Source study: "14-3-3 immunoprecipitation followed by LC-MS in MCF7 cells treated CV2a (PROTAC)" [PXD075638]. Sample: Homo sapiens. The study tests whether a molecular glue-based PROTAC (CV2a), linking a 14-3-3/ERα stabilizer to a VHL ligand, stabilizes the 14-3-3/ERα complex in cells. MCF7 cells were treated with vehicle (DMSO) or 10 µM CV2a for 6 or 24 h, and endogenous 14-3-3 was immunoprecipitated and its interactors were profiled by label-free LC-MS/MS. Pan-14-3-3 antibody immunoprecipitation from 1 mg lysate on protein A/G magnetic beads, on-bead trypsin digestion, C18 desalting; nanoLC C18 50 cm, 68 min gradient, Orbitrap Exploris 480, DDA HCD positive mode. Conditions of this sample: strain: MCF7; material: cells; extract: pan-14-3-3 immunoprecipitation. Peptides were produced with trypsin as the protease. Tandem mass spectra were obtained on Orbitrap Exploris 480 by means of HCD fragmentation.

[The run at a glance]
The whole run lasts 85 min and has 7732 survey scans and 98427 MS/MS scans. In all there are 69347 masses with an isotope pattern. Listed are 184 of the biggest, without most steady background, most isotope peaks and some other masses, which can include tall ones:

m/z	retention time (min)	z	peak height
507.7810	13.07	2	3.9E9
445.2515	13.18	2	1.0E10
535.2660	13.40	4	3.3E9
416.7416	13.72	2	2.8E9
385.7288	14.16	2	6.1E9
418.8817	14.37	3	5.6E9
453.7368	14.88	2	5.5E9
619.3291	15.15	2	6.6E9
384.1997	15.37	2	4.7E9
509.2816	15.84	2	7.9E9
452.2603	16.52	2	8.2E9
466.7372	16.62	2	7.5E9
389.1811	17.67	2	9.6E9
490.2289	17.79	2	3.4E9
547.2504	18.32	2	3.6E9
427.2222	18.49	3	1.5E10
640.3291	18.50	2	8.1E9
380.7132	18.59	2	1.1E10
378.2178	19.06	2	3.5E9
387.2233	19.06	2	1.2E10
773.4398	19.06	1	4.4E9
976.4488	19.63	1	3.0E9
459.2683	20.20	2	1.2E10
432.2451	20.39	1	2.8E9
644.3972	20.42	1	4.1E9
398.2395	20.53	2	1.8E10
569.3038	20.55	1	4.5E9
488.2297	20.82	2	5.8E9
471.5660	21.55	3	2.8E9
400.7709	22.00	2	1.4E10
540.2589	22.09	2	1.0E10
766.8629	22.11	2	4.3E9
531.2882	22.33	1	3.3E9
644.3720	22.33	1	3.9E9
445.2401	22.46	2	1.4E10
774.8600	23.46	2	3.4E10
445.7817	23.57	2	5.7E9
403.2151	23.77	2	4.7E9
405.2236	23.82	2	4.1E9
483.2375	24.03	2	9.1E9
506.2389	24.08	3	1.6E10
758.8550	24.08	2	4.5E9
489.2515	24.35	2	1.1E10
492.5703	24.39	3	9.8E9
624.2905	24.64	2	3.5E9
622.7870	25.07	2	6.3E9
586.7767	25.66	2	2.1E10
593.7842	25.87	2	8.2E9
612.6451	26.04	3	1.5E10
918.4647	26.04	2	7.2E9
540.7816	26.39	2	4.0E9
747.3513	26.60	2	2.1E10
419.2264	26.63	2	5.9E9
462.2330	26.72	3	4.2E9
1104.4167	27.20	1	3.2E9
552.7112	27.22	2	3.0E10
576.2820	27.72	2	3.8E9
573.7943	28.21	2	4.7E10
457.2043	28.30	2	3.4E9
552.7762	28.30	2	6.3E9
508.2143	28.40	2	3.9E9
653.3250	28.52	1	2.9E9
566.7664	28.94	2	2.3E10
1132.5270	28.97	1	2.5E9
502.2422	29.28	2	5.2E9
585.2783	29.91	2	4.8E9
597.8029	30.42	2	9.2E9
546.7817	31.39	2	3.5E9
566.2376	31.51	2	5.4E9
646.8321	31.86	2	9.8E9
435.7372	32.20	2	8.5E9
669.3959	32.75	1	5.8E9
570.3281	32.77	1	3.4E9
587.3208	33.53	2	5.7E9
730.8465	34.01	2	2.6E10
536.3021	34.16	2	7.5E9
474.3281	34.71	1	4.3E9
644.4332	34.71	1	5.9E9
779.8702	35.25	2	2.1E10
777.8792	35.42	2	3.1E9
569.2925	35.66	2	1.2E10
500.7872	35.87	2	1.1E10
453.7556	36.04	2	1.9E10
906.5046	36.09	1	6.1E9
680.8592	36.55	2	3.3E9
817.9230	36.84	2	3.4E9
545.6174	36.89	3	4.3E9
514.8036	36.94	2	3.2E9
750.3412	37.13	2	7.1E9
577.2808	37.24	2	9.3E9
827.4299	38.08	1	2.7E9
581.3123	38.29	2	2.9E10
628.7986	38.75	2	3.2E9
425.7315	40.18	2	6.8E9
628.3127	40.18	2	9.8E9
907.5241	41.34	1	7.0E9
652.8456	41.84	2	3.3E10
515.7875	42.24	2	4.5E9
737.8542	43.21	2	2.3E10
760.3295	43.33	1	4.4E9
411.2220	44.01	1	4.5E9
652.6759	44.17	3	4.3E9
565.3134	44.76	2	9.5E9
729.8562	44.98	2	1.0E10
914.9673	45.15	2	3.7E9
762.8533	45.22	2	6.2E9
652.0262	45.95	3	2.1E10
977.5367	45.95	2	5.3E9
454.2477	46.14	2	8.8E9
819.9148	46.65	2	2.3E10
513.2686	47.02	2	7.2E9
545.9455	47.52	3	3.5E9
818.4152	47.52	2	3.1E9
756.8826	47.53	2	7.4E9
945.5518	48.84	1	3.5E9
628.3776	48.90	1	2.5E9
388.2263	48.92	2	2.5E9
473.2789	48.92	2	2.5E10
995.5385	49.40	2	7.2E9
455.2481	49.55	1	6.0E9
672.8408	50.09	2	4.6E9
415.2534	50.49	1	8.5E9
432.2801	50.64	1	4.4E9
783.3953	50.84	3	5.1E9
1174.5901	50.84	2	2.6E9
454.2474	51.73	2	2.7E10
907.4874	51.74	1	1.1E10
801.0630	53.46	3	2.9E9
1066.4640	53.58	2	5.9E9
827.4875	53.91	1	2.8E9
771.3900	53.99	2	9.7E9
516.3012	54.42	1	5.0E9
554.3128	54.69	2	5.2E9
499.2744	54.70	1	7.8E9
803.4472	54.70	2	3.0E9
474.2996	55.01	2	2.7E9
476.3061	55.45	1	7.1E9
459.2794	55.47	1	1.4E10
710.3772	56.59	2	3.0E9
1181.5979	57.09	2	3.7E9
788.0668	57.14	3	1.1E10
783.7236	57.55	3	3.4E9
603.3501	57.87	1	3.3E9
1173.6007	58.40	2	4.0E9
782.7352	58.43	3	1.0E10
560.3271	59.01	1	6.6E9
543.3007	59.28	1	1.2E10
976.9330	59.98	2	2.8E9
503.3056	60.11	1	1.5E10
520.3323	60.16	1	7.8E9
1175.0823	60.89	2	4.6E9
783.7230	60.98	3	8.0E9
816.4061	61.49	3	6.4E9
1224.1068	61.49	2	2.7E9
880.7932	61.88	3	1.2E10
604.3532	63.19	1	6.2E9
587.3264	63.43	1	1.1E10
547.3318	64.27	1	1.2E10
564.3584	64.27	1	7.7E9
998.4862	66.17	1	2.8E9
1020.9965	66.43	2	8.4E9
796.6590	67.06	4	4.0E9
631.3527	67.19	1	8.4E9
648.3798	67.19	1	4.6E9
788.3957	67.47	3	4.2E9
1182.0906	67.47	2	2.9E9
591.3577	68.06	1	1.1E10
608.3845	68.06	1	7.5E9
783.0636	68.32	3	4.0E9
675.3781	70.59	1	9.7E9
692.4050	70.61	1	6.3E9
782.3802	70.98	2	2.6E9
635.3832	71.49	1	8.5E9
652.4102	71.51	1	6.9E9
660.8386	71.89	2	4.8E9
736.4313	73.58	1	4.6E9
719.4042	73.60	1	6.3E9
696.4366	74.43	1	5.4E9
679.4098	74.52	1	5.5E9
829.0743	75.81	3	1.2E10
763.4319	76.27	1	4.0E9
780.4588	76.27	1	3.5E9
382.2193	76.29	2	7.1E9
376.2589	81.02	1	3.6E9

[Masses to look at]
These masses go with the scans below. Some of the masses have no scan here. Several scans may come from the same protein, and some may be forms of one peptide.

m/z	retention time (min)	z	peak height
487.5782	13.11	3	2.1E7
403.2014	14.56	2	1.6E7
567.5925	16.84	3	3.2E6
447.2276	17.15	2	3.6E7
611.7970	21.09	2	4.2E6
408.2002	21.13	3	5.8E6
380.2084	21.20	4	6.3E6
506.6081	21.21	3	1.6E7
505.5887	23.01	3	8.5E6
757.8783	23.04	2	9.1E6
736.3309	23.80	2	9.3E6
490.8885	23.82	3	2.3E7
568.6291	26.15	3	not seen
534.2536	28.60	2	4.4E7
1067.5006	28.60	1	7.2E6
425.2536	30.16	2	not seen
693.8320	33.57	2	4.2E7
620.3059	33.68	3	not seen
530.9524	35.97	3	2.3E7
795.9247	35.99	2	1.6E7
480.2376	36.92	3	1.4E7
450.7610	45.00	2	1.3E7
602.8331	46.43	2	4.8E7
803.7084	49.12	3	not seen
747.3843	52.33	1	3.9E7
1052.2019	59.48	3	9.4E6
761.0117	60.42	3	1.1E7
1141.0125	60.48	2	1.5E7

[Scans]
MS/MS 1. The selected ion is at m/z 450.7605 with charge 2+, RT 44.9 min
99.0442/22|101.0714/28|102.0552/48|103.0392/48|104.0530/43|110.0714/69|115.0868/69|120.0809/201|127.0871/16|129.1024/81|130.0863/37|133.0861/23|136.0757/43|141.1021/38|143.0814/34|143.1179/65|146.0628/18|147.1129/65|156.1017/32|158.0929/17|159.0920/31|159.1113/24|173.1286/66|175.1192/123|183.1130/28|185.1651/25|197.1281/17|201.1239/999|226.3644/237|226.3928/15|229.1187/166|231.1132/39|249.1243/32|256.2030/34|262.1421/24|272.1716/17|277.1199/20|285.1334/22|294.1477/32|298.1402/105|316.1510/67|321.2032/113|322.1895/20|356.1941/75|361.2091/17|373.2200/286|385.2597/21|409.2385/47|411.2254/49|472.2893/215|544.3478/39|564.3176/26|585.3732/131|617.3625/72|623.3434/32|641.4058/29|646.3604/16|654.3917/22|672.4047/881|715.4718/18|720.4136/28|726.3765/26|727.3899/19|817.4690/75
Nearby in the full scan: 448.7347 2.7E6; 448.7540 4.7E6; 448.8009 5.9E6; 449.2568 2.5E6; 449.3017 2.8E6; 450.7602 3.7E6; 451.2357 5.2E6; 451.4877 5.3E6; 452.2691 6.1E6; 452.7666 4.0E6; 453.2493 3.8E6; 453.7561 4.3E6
Peptide: DISLVPTR - fairly high, 90%
Peak labels: 201.1239 a2, 672.4047 y6, 373.2200 y3, 472.2893 y4, 229.1187 b2, 585.3732 y5, 175.1192 y1, 298.1402 b3-H2O, 356.1941 y3-NH3, 316.1510 b3, 411.2254 b4-H2O, 654.3917 y6-H2O, 158.0929 y1-NH3, 197.1281 internal VP

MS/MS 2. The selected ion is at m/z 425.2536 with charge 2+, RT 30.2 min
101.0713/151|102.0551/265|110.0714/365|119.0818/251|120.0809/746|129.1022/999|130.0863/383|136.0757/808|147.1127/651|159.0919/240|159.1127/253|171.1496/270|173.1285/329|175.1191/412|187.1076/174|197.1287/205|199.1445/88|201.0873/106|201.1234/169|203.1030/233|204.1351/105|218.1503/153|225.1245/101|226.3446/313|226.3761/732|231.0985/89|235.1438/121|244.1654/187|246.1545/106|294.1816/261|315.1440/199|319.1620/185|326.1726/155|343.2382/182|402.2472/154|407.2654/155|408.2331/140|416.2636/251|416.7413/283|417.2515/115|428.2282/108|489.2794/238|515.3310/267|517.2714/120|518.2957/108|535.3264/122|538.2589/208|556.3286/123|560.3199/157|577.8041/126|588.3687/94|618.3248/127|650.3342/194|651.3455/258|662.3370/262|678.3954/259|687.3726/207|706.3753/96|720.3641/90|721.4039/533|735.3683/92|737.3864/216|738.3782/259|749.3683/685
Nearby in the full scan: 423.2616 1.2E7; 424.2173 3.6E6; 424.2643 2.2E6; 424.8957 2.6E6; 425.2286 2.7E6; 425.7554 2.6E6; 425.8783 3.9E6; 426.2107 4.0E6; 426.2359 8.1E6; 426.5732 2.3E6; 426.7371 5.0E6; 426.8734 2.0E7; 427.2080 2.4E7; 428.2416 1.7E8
Peptide: KAGWLFK - fairly high, 95%
Peak labels: 129.1022 y1-H2O, 120.0809 F immonium, 147.1127 y1, 721.4039 y6, 130.0863 y1-NH3, 416.7413 precursor-NH3++, 294.1816 y2, 159.0919 W immonium, 315.1440 internal AGW, 407.2654 y3, 556.3286 b5, 428.2282 internal AGWL

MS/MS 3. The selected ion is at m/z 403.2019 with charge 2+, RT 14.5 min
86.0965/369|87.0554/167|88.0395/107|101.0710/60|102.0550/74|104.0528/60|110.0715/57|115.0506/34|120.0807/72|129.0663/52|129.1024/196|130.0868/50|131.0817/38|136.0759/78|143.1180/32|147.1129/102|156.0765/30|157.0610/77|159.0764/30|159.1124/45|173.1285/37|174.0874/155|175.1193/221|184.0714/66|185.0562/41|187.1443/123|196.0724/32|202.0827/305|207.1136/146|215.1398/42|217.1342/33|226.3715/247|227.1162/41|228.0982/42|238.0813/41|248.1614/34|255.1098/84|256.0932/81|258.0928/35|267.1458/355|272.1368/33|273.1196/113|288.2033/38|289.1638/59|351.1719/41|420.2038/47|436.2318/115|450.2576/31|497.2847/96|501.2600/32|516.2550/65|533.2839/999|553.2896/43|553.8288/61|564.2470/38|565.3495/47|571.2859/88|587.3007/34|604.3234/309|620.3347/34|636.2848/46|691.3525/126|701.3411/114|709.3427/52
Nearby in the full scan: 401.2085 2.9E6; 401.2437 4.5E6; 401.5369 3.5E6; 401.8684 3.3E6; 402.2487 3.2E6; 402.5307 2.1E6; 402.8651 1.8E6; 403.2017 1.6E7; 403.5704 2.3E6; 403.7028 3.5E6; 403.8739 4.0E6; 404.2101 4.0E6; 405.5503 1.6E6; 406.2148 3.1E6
Peptide: NSAPFNR - high, 99%
Peak labels: 533.2839 y4, 267.1458 y4++, 604.3234 y5, 202.0827 b2, 175.1193 y1, 87.0554 a1, 174.0874 a2, 691.3525 y6, 436.2318 y3, 273.1196 b3, 255.1098 b3-H2O, 256.0932 b3-NH3, 120.0807 F immonium, 184.0714 b2-H2O, 516.2550 y4-NH3, 289.1638 y2, 185.0562 b2-NH3, 131.0817 internal SA-CO, 587.3007 y5-NH3, 272.1368 y2-NH3, 159.0764 internal SA

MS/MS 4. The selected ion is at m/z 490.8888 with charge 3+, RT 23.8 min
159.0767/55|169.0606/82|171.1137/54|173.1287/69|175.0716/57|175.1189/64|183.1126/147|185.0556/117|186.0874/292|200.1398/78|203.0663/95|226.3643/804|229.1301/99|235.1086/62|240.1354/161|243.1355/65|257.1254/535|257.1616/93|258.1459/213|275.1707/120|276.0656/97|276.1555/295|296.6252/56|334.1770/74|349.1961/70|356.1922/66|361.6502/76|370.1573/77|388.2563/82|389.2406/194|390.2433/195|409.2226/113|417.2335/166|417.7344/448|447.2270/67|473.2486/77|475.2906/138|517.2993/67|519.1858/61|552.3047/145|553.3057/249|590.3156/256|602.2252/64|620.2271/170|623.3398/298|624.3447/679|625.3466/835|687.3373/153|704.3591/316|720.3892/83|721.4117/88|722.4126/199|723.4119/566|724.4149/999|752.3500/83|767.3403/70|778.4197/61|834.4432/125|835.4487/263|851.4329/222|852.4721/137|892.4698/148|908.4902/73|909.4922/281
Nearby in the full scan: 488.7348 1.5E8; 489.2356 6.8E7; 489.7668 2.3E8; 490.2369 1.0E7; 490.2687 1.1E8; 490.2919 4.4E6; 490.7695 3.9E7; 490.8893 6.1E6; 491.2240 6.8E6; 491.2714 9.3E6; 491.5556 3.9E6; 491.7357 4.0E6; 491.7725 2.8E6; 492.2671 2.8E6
Peptide: DC(cam)KDTFNDSLQK - high, 99%
Peak labels: 704.3591 y6, 590.3156 y5, 851.4329 y7, 258.1459 y2-NH3, 620.2271 b5, 687.3373 y6-NH3, 475.2906 y4, 275.1707 y2, 276.0656 b2, 257.1616 y2-H2O, 388.2563 y3, 602.2252 b5-H2O, 519.1858 b4
Likely co-fragmented peptide: AGQVAYLEK [z=2] - 257.1254 b3, 276.1555 y2, 356.1922 b4, 389.2406 y3, 552.3047 y4, 623.3398 y5, 722.4126 y6

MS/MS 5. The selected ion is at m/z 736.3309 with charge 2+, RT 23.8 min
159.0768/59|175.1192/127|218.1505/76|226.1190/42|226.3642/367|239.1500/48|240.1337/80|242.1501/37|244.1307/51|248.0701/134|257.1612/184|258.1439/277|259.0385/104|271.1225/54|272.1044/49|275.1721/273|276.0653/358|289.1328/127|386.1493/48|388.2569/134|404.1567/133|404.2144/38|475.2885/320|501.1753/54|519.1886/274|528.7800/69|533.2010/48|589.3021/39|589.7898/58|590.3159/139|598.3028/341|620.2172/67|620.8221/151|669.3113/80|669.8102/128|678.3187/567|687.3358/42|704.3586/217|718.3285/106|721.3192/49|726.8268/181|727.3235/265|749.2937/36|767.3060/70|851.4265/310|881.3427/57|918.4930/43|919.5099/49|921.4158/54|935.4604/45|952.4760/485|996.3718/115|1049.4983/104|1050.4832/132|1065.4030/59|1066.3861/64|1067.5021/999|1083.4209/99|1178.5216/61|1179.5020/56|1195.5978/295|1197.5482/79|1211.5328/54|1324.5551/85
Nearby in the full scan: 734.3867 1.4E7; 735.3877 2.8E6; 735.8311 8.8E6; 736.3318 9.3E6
Peptide: DC(cam)KDTFNDSLQK isolated at M+1 - high, 99%
Peak labels: 1067.5021 y9, 678.3187 y11++, 952.4760 y8, 276.0653 b2, 598.3028 y10++, 475.2885 y4, 851.4265 y7, 1195.5978 y10, 258.1439 y2-NH3, 519.1886 b4, 275.1721 y2, 727.3235 precursor-NH3++, 704.3586 y6, 257.1612 y2-H2O, 726.8268 precursor-H2O++, 590.3159 y5, 248.0701 a2, 388.2569 y3, 404.1567 b3, 1050.4832 y9-NH3, 669.8102 y11-NH3++, 289.1328 internal C(cam)K, 996.3718 b8, 1049.4983 y9-H2O, 1324.5551 b11, 669.3113 y11-H2O++, 767.3060 b6, 1066.3861 b9-NH3, 1065.4030 b9-H2O, 589.7898 y10-NH3++, 881.3427 b7, 501.1753 b4-H2O, 244.1307 internal KD, 533.2010 b9-H2O++, 386.1493 b3-H2O, 687.3358 y6-NH3, 589.3021 y10-H2O++, 242.1501 internal LQ, 749.2937 b6-H2O

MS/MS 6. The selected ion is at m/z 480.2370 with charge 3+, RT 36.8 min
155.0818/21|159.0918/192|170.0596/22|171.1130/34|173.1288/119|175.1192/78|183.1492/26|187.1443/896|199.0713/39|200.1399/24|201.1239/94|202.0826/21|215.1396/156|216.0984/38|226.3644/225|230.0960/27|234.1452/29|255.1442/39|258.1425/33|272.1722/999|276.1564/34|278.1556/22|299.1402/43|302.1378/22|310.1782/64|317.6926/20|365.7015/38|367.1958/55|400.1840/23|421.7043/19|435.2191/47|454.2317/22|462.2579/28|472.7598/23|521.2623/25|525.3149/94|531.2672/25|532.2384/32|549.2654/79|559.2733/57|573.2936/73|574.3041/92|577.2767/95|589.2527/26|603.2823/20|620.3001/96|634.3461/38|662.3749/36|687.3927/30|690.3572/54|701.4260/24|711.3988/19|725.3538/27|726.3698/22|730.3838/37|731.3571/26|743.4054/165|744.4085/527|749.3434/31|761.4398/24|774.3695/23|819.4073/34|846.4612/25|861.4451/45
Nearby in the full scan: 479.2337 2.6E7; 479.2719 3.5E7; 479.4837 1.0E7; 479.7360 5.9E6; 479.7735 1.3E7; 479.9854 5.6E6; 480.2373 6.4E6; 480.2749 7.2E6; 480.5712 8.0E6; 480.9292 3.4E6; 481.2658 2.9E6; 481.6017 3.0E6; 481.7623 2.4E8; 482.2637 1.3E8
Peptide: KFWDLEANSNSK - fairly high, 90%
Peak labels: 159.0918 W immonium, 620.3001 y6, 577.2767 b4, 549.2654 y5, 559.2733 b4-H2O, 690.3572 b5, 435.2191 y4, 819.4073 b6, 532.2384 y5-NH3, 749.3434 y7, 234.1452 y2, 302.1378 y6-NH3++, 603.2823 b10++

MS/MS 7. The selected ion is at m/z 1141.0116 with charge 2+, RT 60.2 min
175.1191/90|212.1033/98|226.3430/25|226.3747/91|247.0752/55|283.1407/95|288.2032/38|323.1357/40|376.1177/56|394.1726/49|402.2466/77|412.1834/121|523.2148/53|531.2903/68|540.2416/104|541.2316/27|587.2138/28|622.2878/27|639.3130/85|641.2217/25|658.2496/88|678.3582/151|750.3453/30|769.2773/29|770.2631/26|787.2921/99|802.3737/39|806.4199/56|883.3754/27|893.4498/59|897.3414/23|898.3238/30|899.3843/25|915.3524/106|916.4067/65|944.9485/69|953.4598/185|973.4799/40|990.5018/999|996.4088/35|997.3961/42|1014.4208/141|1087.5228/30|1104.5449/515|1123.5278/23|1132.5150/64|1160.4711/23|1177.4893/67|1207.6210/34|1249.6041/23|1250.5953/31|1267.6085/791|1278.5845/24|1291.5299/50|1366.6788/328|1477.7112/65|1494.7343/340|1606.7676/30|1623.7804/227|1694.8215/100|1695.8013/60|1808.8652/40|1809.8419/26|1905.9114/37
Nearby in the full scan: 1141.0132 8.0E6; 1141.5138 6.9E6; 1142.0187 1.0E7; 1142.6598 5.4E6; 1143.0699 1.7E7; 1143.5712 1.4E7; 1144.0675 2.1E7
Peptide: MDEPNAEQVYNPSQFENLR - high, 99%
Peak labels: 990.5018 y8, 1267.6085 y10, 1104.5449 y9, 1494.7343 y12, 1366.6788 y11, 1623.7804 y13, 953.4598 y16++, 678.3582 y5, 1014.4208 b9, 412.1834 internal EPNA, 915.3524 b8, 540.2416 internal PNAEQ, 1694.8215 y14, 787.2921 b7, 212.1033 internal PN, 283.1407 internal PNA, 175.1191 y1, 658.2496 b6, 639.3130 internal PNAEQV, 402.2466 y3, 944.9485 y16-NH3++, 531.2903 y4, 1177.4893 b10, 1477.7112 y12-NH3, 893.4498 y7, 806.4199 y6, 376.1177 b3, 247.0752 b2, 1291.5299 b11, 997.3961 b9-NH3, 1808.8652 y15, 973.4799 y8-NH3, 288.2032 y2, 1905.9114 y16, 996.4088 b9-H2O, 1087.5228 y9-NH3, 898.3238 b8-NH3, 769.2773 b7-H2O, 587.2138 b5, 770.2631 b7-NH3, 641.2217 b6-NH3, 1249.6041 y10-H2O, 897.3414 b8-H2O

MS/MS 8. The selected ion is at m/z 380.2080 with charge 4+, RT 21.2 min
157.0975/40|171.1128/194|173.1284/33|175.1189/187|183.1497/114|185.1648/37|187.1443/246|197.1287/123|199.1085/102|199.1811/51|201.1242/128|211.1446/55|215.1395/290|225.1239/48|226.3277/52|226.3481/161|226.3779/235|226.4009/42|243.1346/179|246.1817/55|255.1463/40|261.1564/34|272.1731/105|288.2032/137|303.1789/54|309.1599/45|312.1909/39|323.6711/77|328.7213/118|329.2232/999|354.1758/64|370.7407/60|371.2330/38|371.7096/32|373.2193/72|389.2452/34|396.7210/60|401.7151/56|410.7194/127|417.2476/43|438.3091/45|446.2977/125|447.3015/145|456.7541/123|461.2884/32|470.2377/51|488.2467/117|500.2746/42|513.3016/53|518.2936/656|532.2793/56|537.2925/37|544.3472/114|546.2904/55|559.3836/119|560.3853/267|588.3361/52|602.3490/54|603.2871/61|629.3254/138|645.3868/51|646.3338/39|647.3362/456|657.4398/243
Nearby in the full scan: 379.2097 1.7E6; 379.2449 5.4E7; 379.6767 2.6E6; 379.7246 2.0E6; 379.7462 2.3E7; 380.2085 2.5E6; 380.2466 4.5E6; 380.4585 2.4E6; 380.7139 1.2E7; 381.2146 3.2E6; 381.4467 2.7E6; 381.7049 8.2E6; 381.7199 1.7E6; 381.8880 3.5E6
Peptide: KDPHQTLPLDTPR - fairly high, 90%
Peak labels: 175.1189 y1, 410.7194 b7++, 488.2467 y4, 272.1731 y2, 373.2193 y3, 354.1758 b6++, 401.7151 b7-H2O++, 470.2377 y4-H2O, 255.1463 y2-NH3

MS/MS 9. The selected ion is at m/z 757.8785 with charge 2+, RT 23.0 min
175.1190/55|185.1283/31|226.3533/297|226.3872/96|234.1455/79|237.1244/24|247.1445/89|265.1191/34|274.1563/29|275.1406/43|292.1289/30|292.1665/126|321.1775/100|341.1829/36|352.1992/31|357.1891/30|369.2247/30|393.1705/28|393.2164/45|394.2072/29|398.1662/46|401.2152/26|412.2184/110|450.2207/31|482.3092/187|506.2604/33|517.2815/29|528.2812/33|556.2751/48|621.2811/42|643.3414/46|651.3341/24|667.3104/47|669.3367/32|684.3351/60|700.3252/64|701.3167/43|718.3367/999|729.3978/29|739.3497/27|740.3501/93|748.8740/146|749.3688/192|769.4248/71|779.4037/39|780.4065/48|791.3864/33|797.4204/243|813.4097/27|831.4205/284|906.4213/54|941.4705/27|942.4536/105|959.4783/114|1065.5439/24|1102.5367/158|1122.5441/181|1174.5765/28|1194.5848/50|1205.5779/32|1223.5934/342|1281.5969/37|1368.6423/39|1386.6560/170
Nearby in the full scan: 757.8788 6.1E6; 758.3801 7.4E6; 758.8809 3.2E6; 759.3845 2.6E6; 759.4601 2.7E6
Peptide: KYTYQLPGNESSK - high, 99%
Peak labels: 718.3367 y7, 1223.5934 y11, 831.4205 y8, 797.4204 b6, 749.3688 precursor-NH3++, 1122.5441 y10, 1386.6560 y12, 748.8740 precursor-H2O++, 292.1665 b2, 959.4783 y9, 942.4536 y9-NH3, 321.1775 y3, 234.1455 y2, 769.4248 a6, 700.3252 y7-H2O, 684.3351 b5, 1194.5848 b10, 556.2751 b4, 667.3104 b5-NH3, 398.1662 internal PGNE, 393.2164 b3, 275.1406 b2-NH3, 701.3167 y7-NH3, 621.2811 y6, 779.4037 b6-H2O, 1368.6423 b12, 265.1191 internal YT, 506.2604 internal TYQL, 528.2812 a4, 1205.5779 y11-H2O, 450.2207 y4, 292.1289 internal YQ, 274.1563 b2-H2O, 813.4097 y8-H2O, 941.4705 y9-H2O, 1065.5439 b9, 237.1244 internal YT-CO

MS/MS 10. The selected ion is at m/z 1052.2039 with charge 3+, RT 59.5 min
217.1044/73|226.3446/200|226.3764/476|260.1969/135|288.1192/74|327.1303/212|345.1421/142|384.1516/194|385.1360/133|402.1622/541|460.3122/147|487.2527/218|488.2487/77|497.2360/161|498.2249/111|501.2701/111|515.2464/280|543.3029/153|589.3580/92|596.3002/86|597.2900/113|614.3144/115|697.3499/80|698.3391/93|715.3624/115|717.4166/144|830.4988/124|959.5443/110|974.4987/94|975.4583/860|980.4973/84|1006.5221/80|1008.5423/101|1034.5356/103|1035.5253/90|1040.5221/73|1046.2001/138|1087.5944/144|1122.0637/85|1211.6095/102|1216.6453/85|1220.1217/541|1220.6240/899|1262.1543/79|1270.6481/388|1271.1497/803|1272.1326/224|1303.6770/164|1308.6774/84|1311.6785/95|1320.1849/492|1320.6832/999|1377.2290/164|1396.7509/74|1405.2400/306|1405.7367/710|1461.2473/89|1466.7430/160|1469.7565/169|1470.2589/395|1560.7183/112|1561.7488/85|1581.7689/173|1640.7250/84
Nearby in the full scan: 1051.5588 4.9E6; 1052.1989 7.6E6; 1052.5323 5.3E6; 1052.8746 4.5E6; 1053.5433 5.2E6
Peptide: NTEGIVTPVFKEEKDYSEQEIQESIIK isolated at M+1 - high, 99%
Peak labels: 1320.6832 y22++ isotope, 1220.6240 y20++ isotope, 1271.1497 y21++ isotope, 1405.7367 y24++ isotope, 402.1622 b4, 1220.1217 y20++, 1320.1849 y22++, 1470.2589 y25++ isotope, 1270.6481 y21++, 1405.2400 y24++, 515.2464 b5, 487.2527 a5, 327.1303 b3-H2O, 384.1516 b4-H2O, 1581.7689 y13, 1469.7565 y25++, 1303.6770 y11, 497.2360 b5-H2O, 1466.7430 y12, 460.3122 y4, 1087.5944 y9, 717.4166 y6, 345.1421 b3, 1046.2001 precursor-NH3+++, 260.1969 y2, 385.1360 b4-NH3, 830.4988 y7, 715.3624 b7, 614.3144 b6, 597.2900 b6-NH3, 498.2249 b5-NH3, 959.5443 y8, 1211.6095 y20-NH3++, 1311.6785 y22-NH3++, 698.3391 b7-NH3, 589.3580 y5, 1461.2473 y25-NH3++, 596.3002 b6-H2O, 1122.0637 y18++, 1216.6453 y10, 697.3499 b7-H2O, 288.1192 internal TEG

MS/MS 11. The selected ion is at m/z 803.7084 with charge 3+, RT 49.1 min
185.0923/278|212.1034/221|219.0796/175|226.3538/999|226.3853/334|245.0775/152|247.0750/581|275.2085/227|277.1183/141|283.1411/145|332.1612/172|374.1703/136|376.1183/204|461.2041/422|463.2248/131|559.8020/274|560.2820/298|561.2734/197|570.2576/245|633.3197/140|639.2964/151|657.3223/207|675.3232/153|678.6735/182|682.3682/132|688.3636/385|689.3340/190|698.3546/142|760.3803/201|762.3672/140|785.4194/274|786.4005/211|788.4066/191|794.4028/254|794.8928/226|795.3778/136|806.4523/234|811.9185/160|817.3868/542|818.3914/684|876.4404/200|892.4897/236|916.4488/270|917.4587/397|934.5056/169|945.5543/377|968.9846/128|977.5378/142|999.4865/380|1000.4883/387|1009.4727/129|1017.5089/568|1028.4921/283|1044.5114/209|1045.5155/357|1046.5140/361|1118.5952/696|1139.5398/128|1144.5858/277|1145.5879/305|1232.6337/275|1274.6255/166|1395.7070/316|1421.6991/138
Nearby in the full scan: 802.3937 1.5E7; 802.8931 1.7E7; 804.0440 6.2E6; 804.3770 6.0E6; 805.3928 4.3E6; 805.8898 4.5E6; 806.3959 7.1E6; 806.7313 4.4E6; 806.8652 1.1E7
Compared with scan 7, this peptide measures about 128.09 Da heavier. Shared peaks include scan 7's b2 and b3. Shifted by that mass: that scan's y5 to 806.4523 (y6 here), y6 to 934.5056 (y7 here), y8 to 1118.5952 (y9 here), y9 to 1232.6337 (y10 here), y10 to 1395.7070 (y11 here).
Peptide: MDEPNAEQVYNPSQFENLRK - high, 99%
Peak labels: 1118.5952 y9, 247.0750 b2, 1017.5089 y17++, 1395.7070 y11, 1232.6337 y10, 559.8020 y9++, 806.4523 y6, 376.1183 b3, 876.4404 y14++, 678.6735 y17+++, 219.0796 a2, 934.5056 y7, 811.9185 y13++, 283.1411 internal PNA, 698.3546 y11++, 968.9846 y16++, 1139.5398 y19++
Likely co-fragmented peptide: SPFEVQVGPEAGMQK [z=2] - 185.0923 b2, 332.1612 b3, 461.2041 b4, 817.3868 y8, 1044.5114 y10

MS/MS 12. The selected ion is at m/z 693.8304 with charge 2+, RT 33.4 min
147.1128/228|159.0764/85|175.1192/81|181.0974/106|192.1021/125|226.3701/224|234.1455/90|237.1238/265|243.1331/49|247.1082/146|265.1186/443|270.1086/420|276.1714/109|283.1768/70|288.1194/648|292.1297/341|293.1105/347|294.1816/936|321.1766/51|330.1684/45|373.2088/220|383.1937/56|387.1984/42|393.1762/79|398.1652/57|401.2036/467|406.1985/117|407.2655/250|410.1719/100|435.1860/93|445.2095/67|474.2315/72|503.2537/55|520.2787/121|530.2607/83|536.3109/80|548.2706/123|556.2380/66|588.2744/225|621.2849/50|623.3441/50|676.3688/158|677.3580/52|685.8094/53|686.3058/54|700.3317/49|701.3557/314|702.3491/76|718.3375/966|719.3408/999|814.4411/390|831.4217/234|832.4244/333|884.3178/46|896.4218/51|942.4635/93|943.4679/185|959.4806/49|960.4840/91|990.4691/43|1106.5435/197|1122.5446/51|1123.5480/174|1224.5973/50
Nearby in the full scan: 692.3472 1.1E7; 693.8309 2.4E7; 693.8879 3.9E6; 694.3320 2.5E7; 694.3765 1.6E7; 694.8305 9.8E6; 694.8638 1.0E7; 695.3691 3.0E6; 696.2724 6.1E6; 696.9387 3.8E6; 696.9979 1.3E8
Relative to scan 9, this peptide measures about 128.10 Da lighter. Shared peaks include scan 9's y2, y3, y6, y7, y8, y9 and y10. Shifted by that mass: that scan's b3 to 265.1186 (b2 here), b5 to 556.2380 (b4 here).
Peptide: YTYQLPGNESSK - high, 99%
Peak labels: 718.3375 y7, 265.1186 b2, 237.1238 a2, 831.4217 y8, 147.1128 y1, 247.1082 b2-H2O, 410.1719 b3-H2O, 234.1455 y2, 393.1762 internal TYQ, 556.2380 b4, 398.1652 internal PGNE, 321.1766 y3, 1122.5446 y10, 621.2849 y6, 700.3317 y7-H2O, 959.4806 y9

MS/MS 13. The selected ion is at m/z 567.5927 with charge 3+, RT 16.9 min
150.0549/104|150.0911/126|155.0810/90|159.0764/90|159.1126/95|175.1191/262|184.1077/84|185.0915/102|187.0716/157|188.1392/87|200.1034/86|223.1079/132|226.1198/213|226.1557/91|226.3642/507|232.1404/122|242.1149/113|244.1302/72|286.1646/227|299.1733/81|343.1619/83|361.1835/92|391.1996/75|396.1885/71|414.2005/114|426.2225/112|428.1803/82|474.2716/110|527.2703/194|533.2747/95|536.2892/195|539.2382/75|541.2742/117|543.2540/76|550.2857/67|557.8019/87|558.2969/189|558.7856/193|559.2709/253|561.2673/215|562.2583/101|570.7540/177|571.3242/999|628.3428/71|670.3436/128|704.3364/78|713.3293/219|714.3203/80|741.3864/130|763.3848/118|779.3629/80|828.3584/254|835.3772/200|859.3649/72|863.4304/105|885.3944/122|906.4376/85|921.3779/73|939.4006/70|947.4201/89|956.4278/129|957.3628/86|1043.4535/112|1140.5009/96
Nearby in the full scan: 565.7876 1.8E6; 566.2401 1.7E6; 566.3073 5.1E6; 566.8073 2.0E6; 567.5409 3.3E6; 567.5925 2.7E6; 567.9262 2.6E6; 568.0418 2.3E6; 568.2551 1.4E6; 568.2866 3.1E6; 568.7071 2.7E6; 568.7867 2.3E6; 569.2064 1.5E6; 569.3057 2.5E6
Peptide: PGSTAFPSQDGETGGHR - high, 99%
Peak labels: 175.1191 y1, 828.3584 y8, 713.3293 y7, 561.2673 b6, 527.2703 y5, 570.7540 y11++, 956.4278 y9, 414.2005 b5, 242.1149 b3, 426.2225 y4, 1043.4535 y10, 1140.5009 y11, 533.2747 a6, 155.0810 b2, 343.1619 b4, 428.1803 internal PSQD, 543.2540 b6-H2O, 396.1885 b5-H2O, 939.4006 y9-NH3

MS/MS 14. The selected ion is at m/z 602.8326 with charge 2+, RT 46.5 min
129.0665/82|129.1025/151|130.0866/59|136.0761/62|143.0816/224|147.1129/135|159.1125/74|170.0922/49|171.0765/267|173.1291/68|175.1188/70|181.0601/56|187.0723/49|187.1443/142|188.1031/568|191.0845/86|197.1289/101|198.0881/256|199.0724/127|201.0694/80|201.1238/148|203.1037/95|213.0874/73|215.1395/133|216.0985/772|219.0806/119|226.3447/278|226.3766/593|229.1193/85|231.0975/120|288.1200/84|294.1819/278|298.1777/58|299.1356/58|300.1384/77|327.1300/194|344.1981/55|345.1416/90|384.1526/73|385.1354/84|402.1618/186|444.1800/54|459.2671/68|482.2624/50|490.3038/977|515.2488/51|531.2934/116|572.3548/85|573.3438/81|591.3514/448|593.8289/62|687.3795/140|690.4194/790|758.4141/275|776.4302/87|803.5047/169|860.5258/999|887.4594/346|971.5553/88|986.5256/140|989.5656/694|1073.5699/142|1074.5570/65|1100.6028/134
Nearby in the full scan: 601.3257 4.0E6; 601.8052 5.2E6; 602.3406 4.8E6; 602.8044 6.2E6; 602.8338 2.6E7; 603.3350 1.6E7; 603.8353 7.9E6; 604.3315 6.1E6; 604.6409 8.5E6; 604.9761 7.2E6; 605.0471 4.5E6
Peptide: NTEGIVTPVFK - high, 99%
Peak labels: 860.5258 y8, 490.3038 y4, 690.4194 y6, 216.0985 b2, 989.5656 y9, 188.1031 a2, 591.3514 y5, 294.1819 y2, 198.0881 b2-H2O, 327.1300 b3-H2O, 402.1618 b4, 803.5047 y7, 129.1025 y1-H2O, 201.1238 internal VT, 147.1129 y1, 199.0724 b2-NH3, 231.0975 internal TE, 197.1289 internal PV, 203.1037 internal TE-CO, 345.1416 b3, 971.5553 y9-H2O, 288.1200 internal TEG, 385.1354 b4-NH3, 573.3438 y5-H2O, 384.1526 b4-H2O, 213.0874 internal TE-H2O, 173.1291 internal VT-CO, 593.8289 precursor-H2O++, 130.0866 y1-NH3, 298.1777 internal VTP, 344.1981 internal PVF, 515.2488 b5, 187.0723 internal EG
Likely co-fragmented peptide: MSVEADINGLR [z=2] - 175.1188 y1, 219.0806 b2, 459.2671 y4, 572.3548 y5, 687.3795 y6, 758.4141 y7, 887.4594 y8, 986.5256 y9

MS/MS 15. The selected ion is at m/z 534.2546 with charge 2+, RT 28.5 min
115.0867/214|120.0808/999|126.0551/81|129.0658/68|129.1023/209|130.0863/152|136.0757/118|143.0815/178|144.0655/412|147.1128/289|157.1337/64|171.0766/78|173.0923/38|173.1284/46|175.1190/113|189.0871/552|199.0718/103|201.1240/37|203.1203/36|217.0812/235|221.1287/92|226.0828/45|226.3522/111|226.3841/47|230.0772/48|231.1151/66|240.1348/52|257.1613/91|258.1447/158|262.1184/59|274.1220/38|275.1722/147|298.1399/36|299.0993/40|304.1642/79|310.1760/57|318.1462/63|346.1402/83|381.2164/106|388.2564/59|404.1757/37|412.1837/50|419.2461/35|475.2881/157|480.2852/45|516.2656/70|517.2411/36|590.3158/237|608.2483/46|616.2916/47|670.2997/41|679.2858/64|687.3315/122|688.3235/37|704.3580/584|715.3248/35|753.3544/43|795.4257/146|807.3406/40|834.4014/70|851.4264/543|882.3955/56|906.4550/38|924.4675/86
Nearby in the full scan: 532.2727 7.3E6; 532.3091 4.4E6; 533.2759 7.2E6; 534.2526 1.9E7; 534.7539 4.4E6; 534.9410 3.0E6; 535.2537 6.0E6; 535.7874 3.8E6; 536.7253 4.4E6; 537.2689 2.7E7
Against scan 4, this peptide measures about 403.15 Da lighter. The peaks in common include that scan's y2, y3, y4, y5, y6 and y7. Moved by the same mass: scan 4's b5 to 217.0812 (b2 here).
Peptide: DTFNDSLQK - high, 99%
Peak labels: 120.0808 F immonium, 704.3580 y6, 189.0871 a2, 851.4264 y7, 147.1128 y1, 590.3158 y5, 217.0812 b2, 129.1023 y1-H2O, 258.1447 y2-NH3, 475.2881 y4, 130.0863 y1-NH3, 275.1722 y2, 687.3315 y6-NH3, 199.0718 b2-H2O, 257.1613 y2-H2O, 346.1402 b3-H2O, 834.4014 y7-NH3, 388.2564 y3, 262.1184 internal FN, 230.0772 internal ND, 173.1284 internal SL-CO, 201.1240 internal SL

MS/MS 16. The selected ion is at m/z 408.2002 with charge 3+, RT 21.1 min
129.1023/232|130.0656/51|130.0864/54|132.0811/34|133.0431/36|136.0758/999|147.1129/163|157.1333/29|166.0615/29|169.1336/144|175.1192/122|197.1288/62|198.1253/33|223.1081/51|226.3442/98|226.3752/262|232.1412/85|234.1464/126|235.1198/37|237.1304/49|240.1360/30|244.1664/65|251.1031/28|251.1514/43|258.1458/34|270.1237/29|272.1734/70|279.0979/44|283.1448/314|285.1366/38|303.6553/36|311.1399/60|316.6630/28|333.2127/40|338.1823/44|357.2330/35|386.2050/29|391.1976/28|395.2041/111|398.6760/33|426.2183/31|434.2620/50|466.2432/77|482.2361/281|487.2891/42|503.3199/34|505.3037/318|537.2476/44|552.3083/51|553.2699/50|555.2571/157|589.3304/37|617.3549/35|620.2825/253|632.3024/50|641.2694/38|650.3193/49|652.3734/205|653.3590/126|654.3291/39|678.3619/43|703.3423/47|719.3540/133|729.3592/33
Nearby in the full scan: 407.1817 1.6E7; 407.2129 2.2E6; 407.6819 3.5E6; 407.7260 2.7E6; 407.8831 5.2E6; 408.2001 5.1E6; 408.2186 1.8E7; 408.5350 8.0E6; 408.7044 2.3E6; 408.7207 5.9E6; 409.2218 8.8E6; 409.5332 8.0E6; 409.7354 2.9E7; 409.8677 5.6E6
Peptide: EWKEPASYGR - high, 99%
Peak labels: 136.0758 Y immonium, 482.2361 y4, 555.2571 b4-H2O, 175.1192 y1, 395.2041 y3, 232.1412 y2, 553.2699 y5, 650.3193 y6, 426.2183 b3-H2O, 316.6630 y6-H2O++

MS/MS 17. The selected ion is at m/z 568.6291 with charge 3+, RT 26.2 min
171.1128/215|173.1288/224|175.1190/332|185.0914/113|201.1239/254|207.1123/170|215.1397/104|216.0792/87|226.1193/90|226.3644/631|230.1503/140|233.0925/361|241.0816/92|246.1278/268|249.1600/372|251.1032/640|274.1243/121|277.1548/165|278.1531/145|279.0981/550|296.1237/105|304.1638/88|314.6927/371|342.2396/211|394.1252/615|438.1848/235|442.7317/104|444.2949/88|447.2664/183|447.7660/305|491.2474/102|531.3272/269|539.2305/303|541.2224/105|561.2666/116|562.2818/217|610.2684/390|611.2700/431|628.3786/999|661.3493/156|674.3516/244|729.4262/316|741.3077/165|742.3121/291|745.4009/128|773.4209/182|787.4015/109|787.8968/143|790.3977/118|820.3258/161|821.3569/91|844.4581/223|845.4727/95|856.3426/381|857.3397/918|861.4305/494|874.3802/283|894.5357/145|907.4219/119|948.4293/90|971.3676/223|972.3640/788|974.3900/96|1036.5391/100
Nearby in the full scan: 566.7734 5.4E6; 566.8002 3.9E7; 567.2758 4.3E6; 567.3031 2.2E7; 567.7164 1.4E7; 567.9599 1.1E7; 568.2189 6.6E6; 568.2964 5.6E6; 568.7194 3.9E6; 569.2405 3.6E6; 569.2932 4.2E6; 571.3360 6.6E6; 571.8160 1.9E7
Peptide: TKSPTDDEVTPSAVVR isolated at M+2 - fairly high, 90%
Peak labels: 628.3786 y6, 314.6927 y6++, 175.1190 y1, 729.4262 y7, 874.3802 b8, 531.3272 y5, 562.2818 precursor-NH3+++, 230.1503 b2, 444.2949 y4

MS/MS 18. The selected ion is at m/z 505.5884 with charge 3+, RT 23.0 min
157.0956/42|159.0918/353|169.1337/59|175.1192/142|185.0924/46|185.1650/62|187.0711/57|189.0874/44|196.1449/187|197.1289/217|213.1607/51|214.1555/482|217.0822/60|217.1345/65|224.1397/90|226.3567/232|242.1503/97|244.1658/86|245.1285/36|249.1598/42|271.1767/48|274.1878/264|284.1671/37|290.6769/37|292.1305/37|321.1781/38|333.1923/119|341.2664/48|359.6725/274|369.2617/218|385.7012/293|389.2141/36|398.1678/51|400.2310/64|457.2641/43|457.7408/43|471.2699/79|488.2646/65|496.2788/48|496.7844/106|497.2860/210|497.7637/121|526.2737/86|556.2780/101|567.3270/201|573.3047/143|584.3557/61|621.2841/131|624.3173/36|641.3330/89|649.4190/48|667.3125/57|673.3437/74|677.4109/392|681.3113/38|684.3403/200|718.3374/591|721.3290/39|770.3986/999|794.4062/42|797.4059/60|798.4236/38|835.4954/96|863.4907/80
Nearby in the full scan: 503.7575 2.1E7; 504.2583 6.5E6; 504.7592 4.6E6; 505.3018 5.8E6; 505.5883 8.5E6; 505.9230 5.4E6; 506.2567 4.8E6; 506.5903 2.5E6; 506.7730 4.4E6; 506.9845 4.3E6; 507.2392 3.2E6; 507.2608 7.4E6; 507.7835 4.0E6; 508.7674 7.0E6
Same neutral mass as scan 9, in a different charge state and at about the same time. Shared peaks include that scan's b4, b5, y3, y6 and y7.
Peptide: KYTYQLPGNESSK - fairly high, 90%
Peak labels: 718.3374 y7, 359.6725 y7++, 684.3403 b5, 621.2841 y6, 556.2780 b4, 667.3125 b5-NH3, 321.1781 y3
Likely co-fragmented peptide: QIPFHDVR [z=2] - 175.1192 y1, 242.1503 b2, 274.1878 y2, 389.2141 y3, 526.2737 y4, 673.3437 y5, 770.3986 y6

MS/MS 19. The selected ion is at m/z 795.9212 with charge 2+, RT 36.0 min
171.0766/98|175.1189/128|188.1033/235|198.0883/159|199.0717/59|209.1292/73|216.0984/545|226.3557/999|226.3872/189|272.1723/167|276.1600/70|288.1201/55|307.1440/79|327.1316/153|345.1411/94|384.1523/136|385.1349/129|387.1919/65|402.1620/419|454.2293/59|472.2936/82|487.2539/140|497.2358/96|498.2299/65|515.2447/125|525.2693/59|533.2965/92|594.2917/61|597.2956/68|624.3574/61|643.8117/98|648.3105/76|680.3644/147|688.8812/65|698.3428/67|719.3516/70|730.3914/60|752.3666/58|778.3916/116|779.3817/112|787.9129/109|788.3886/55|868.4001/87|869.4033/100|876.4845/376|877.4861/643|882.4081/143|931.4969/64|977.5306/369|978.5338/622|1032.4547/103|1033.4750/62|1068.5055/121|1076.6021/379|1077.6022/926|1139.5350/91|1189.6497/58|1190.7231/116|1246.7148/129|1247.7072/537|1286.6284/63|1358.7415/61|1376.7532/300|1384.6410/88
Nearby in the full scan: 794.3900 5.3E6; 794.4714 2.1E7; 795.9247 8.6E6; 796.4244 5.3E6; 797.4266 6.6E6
Against scan 14, the neutral mass is about 386.18 Da heavier. The peaks in common include that scan's b2, b3, b4 and b5. Shifted by that mass: scan 14's y1 to 533.2965 (y4 here), y2 to 680.3644 (y5 here), y4 to 876.4845 (y7 here), y5 to 977.5306 (y8 here), y6 to 1076.6021 (y9 here).
Peptide: NTEGIVTPVFKEEK - high, 99%
Peak labels: 216.0984 b2, 402.1620 b4, 1076.6021 y9, 876.4845 y7, 977.5306 y8, 188.1033 a2, 198.0883 b2-H2O, 327.1316 b3-H2O, 680.3644 y5, 487.2539 a5, 384.1523 b4-H2O, 385.1349 b4-NH3, 1246.7148 y11, 515.2447 b5, 497.2358 b5-H2O, 345.1411 b3, 533.2965 y4, 472.2936 internal PVFK, 276.1600 y2, 597.2956 b6-NH3, 698.3428 b7-NH3, 387.1919 y3-H2O, 1358.7415 y12-NH3, 730.3914 y13-NH3++, 199.0717 b2-NH3, 288.1201 internal TEG

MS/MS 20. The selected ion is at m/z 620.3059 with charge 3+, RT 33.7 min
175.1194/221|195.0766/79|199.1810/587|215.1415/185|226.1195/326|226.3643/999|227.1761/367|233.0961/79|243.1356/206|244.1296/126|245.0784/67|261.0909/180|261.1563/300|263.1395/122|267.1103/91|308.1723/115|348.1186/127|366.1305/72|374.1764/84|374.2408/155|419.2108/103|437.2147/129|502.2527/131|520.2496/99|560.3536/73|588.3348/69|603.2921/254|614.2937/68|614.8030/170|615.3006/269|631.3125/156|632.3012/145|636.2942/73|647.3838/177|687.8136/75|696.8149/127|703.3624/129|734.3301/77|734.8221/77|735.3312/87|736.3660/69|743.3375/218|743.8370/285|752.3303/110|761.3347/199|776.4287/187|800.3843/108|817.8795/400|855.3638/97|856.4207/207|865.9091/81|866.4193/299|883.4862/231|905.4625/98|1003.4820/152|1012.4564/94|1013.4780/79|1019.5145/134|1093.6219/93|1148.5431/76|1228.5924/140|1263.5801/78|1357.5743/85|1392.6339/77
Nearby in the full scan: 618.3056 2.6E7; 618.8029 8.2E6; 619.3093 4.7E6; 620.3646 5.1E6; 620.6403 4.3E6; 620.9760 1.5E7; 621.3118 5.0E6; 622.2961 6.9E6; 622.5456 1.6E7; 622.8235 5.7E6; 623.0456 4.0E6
Peptide: KMELEPQHYDVDINK - high, 99%
Peak labels: 261.1563 y2, 866.4193 y7, 743.8370 b12++ isotope, 743.3375 b12++, 856.4207 b7, 614.8030 y10++, 631.3125 b5, 374.2408 y3, 1003.4820 y8, 1228.5924 y10, 502.2527 y8++, 703.3624 y6, 244.1296 y2-NH3, 800.3843 y13++, 374.1764 internal MEL, 865.9091 y14++, 734.8221 b12-NH3++, 734.3301 b12-H2O++, 636.2942 b10++, 588.3348 y5, 614.2937 precursor-H2O+++

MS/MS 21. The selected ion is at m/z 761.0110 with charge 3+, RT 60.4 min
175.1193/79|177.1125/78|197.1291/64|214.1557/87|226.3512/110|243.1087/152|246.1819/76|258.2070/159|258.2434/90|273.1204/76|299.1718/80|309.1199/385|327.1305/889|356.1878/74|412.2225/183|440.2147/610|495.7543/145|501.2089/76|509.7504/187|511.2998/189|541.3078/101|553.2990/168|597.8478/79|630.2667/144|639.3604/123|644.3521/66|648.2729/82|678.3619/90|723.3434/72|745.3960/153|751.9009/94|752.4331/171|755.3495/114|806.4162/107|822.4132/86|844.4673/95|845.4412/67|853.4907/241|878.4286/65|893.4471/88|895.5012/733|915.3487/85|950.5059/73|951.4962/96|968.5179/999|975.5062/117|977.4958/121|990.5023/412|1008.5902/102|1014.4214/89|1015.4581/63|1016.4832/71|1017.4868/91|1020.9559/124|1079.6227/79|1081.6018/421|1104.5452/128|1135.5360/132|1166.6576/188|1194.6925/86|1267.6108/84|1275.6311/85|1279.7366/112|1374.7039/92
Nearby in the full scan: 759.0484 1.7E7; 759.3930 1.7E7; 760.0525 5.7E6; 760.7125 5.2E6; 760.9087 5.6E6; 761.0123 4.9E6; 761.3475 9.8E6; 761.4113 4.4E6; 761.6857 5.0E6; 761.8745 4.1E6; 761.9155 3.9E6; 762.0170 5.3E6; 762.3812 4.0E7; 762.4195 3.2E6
Same neutral mass as scan 7, at another charge and at about the same time. Recurring here: scan 7's b9, y1, y5, y6, y7, y8, y9 and y10.
Peptide: MDEPNAEQVYNPSQFENLR - fairly high, 90%
Peak labels: 990.5023 y8, 495.7543 y8++, 1104.5452 y9, 806.4162 y6, 678.3619 y5, 1014.4214 b9, 893.4471 y7, 915.3487 b8, 1267.6108 y10, 175.1193 y1

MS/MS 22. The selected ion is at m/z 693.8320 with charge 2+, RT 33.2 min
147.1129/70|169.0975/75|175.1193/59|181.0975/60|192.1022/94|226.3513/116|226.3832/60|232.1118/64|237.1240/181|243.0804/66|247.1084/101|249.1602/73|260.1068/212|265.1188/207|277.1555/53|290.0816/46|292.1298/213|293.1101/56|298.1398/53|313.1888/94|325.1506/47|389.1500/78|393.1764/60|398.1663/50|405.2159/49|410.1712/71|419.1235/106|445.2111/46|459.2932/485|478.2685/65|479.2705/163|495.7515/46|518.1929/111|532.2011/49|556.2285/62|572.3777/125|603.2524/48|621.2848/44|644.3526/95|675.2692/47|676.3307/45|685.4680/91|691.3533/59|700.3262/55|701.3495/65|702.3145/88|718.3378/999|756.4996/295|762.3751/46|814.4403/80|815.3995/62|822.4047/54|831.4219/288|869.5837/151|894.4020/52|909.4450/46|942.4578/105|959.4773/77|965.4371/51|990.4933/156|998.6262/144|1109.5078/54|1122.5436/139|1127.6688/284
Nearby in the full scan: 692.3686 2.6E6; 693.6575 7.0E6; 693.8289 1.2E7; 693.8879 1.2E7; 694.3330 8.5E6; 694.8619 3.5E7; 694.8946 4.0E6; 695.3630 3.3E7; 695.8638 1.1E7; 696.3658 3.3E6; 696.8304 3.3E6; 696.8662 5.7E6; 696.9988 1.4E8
The same precursor as scan 12 and at about the same time. Shared peaks include that scan's b2, y1, y6, y7, y8, y9 and y10.
Peptide: YTYQLPGNESSK - high, 99%
Peak labels: 718.3378 y7, 831.4219 y8, 265.1188 b2, 237.1240 a2, 1122.5436 y10, 942.4578 y9-NH3, 247.1084 b2-H2O, 959.4773 y9, 410.1712 b3-H2O, 147.1129 y1, 393.1764 internal TYQ, 700.3262 y7-H2O, 398.1663 internal PGNE, 405.2159 internal YQL, 621.2848 y6
Likely co-fragmented peptide: VC(cam)EEIAIIPSKK [z=2] - 260.1068 b2, 389.1500 b3, 459.2932 y4, 518.1929 b4, 572.3777 y5, 702.3145 b6, 756.4996 y7, 815.3995 b7, 869.5837 y8, 998.6262 y9, 1127.6688 y10

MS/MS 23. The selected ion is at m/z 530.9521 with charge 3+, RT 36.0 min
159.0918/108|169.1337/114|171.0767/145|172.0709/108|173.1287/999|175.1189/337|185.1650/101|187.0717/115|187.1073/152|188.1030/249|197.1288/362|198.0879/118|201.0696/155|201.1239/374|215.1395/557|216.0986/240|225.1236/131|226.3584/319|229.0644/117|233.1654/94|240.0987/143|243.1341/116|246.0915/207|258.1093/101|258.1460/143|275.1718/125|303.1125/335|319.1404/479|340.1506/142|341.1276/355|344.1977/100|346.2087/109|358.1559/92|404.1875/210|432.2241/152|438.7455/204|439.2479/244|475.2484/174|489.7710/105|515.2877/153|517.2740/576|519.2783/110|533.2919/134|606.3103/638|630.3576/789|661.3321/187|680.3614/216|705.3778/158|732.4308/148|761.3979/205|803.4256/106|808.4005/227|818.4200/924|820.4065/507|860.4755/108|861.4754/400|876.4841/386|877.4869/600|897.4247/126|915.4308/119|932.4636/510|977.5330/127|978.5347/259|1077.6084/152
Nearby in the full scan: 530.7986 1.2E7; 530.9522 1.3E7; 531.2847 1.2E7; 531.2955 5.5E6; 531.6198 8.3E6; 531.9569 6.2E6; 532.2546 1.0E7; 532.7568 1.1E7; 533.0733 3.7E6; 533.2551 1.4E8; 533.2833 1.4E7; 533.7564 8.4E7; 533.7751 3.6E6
Same neutral mass as scan 19, in a different charge state and at about the same time. Shared peaks include that scan's b2, y4, y5, y7 and y8.
Peptide: NTEGIVTPVFKEEK - fairly high, 90%
Peak labels: 876.4841 y7, 188.1030 a2, 216.0986 b2, 680.3614 y5, 438.7455 y7++, 515.2877 y4-H2O, 258.1460 y2-H2O, 533.2919 y4, 977.5330 y8, 198.0879 b2-H2O

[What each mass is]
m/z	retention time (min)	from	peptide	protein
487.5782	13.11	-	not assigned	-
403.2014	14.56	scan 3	NSAPFNR	SYTL2
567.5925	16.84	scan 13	PGSTAFPSQDGETGGHR	PLEKHA6
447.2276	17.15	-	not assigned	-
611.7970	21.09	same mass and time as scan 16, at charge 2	EWKEPASYGR	PLEKHA6
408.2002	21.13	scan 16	EWKEPASYGR	PLEKHA6
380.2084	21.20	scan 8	KDPHQTLPLDTPR	PLEKHA6
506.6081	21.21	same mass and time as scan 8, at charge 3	KDPHQTLPLDTPR	PLEKHA6
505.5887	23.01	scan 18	KYTYQLPGNESSK	SYTL2
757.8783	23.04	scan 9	KYTYQLPGNESSK	SYTL2
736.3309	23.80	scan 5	DC(cam)KDTFNDSLQK isolated at M+1	SYTL2
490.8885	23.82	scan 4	DC(cam)KDTFNDSLQK	SYTL2
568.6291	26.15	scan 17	TKSPTDDEVTPSAVVR isolated at M+2	PLEKHA6
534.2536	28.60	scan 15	DTFNDSLQK	SYTL2
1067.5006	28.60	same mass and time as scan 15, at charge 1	DTFNDSLQK	SYTL2
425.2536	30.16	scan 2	KAGWLFK	PLEKHA6
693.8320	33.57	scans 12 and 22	YTYQLPGNESSK	SYTL2
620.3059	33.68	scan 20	KMELEPQHYDVDINK	PLEKHA6
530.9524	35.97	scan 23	NTEGIVTPVFKEEK	SYTL2
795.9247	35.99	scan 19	NTEGIVTPVFKEEK	SYTL2
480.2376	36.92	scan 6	KFWDLEANSNSK	SYTL2
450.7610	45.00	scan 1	DISLVPTR	PLEKHA6
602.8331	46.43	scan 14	NTEGIVTPVFK	SYTL2
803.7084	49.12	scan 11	MDEPNAEQVYNPSQFENLRK	SYTL2
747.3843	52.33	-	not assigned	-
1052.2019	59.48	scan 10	NTEGIVTPVFKEEKDYSEQEIQESIIK isolated at M+1	SYTL2
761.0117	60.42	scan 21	MDEPNAEQVYNPSQFENLR	SYTL2
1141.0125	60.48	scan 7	MDEPNAEQVYNPSQFENLR	SYTL2

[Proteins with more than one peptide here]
- Scans 1, 2, 8, 13, 16, 17 and 20: 7 peptides of Pleckstrin homology domain-containing family A member 6 (PLEKHA6, Q9Y2H5). These scans cover residues 62-68, 280-296, 408-417, 734-754, 775-790 and 902-916 of its 1048 residues.
- Scans 3, 4, 5, 6, 7, 9, 10, 11, 12, 14, 15, 18, 19, 21, 22 and 23: 11 peptides of Isoform 5 of Synaptotagmin-like protein 2 (SYTL2, Q9HCH5-7). These scans cover residues 1-31, 44-50, 109-121, 127-153 and 160-171 of its 1256 residues.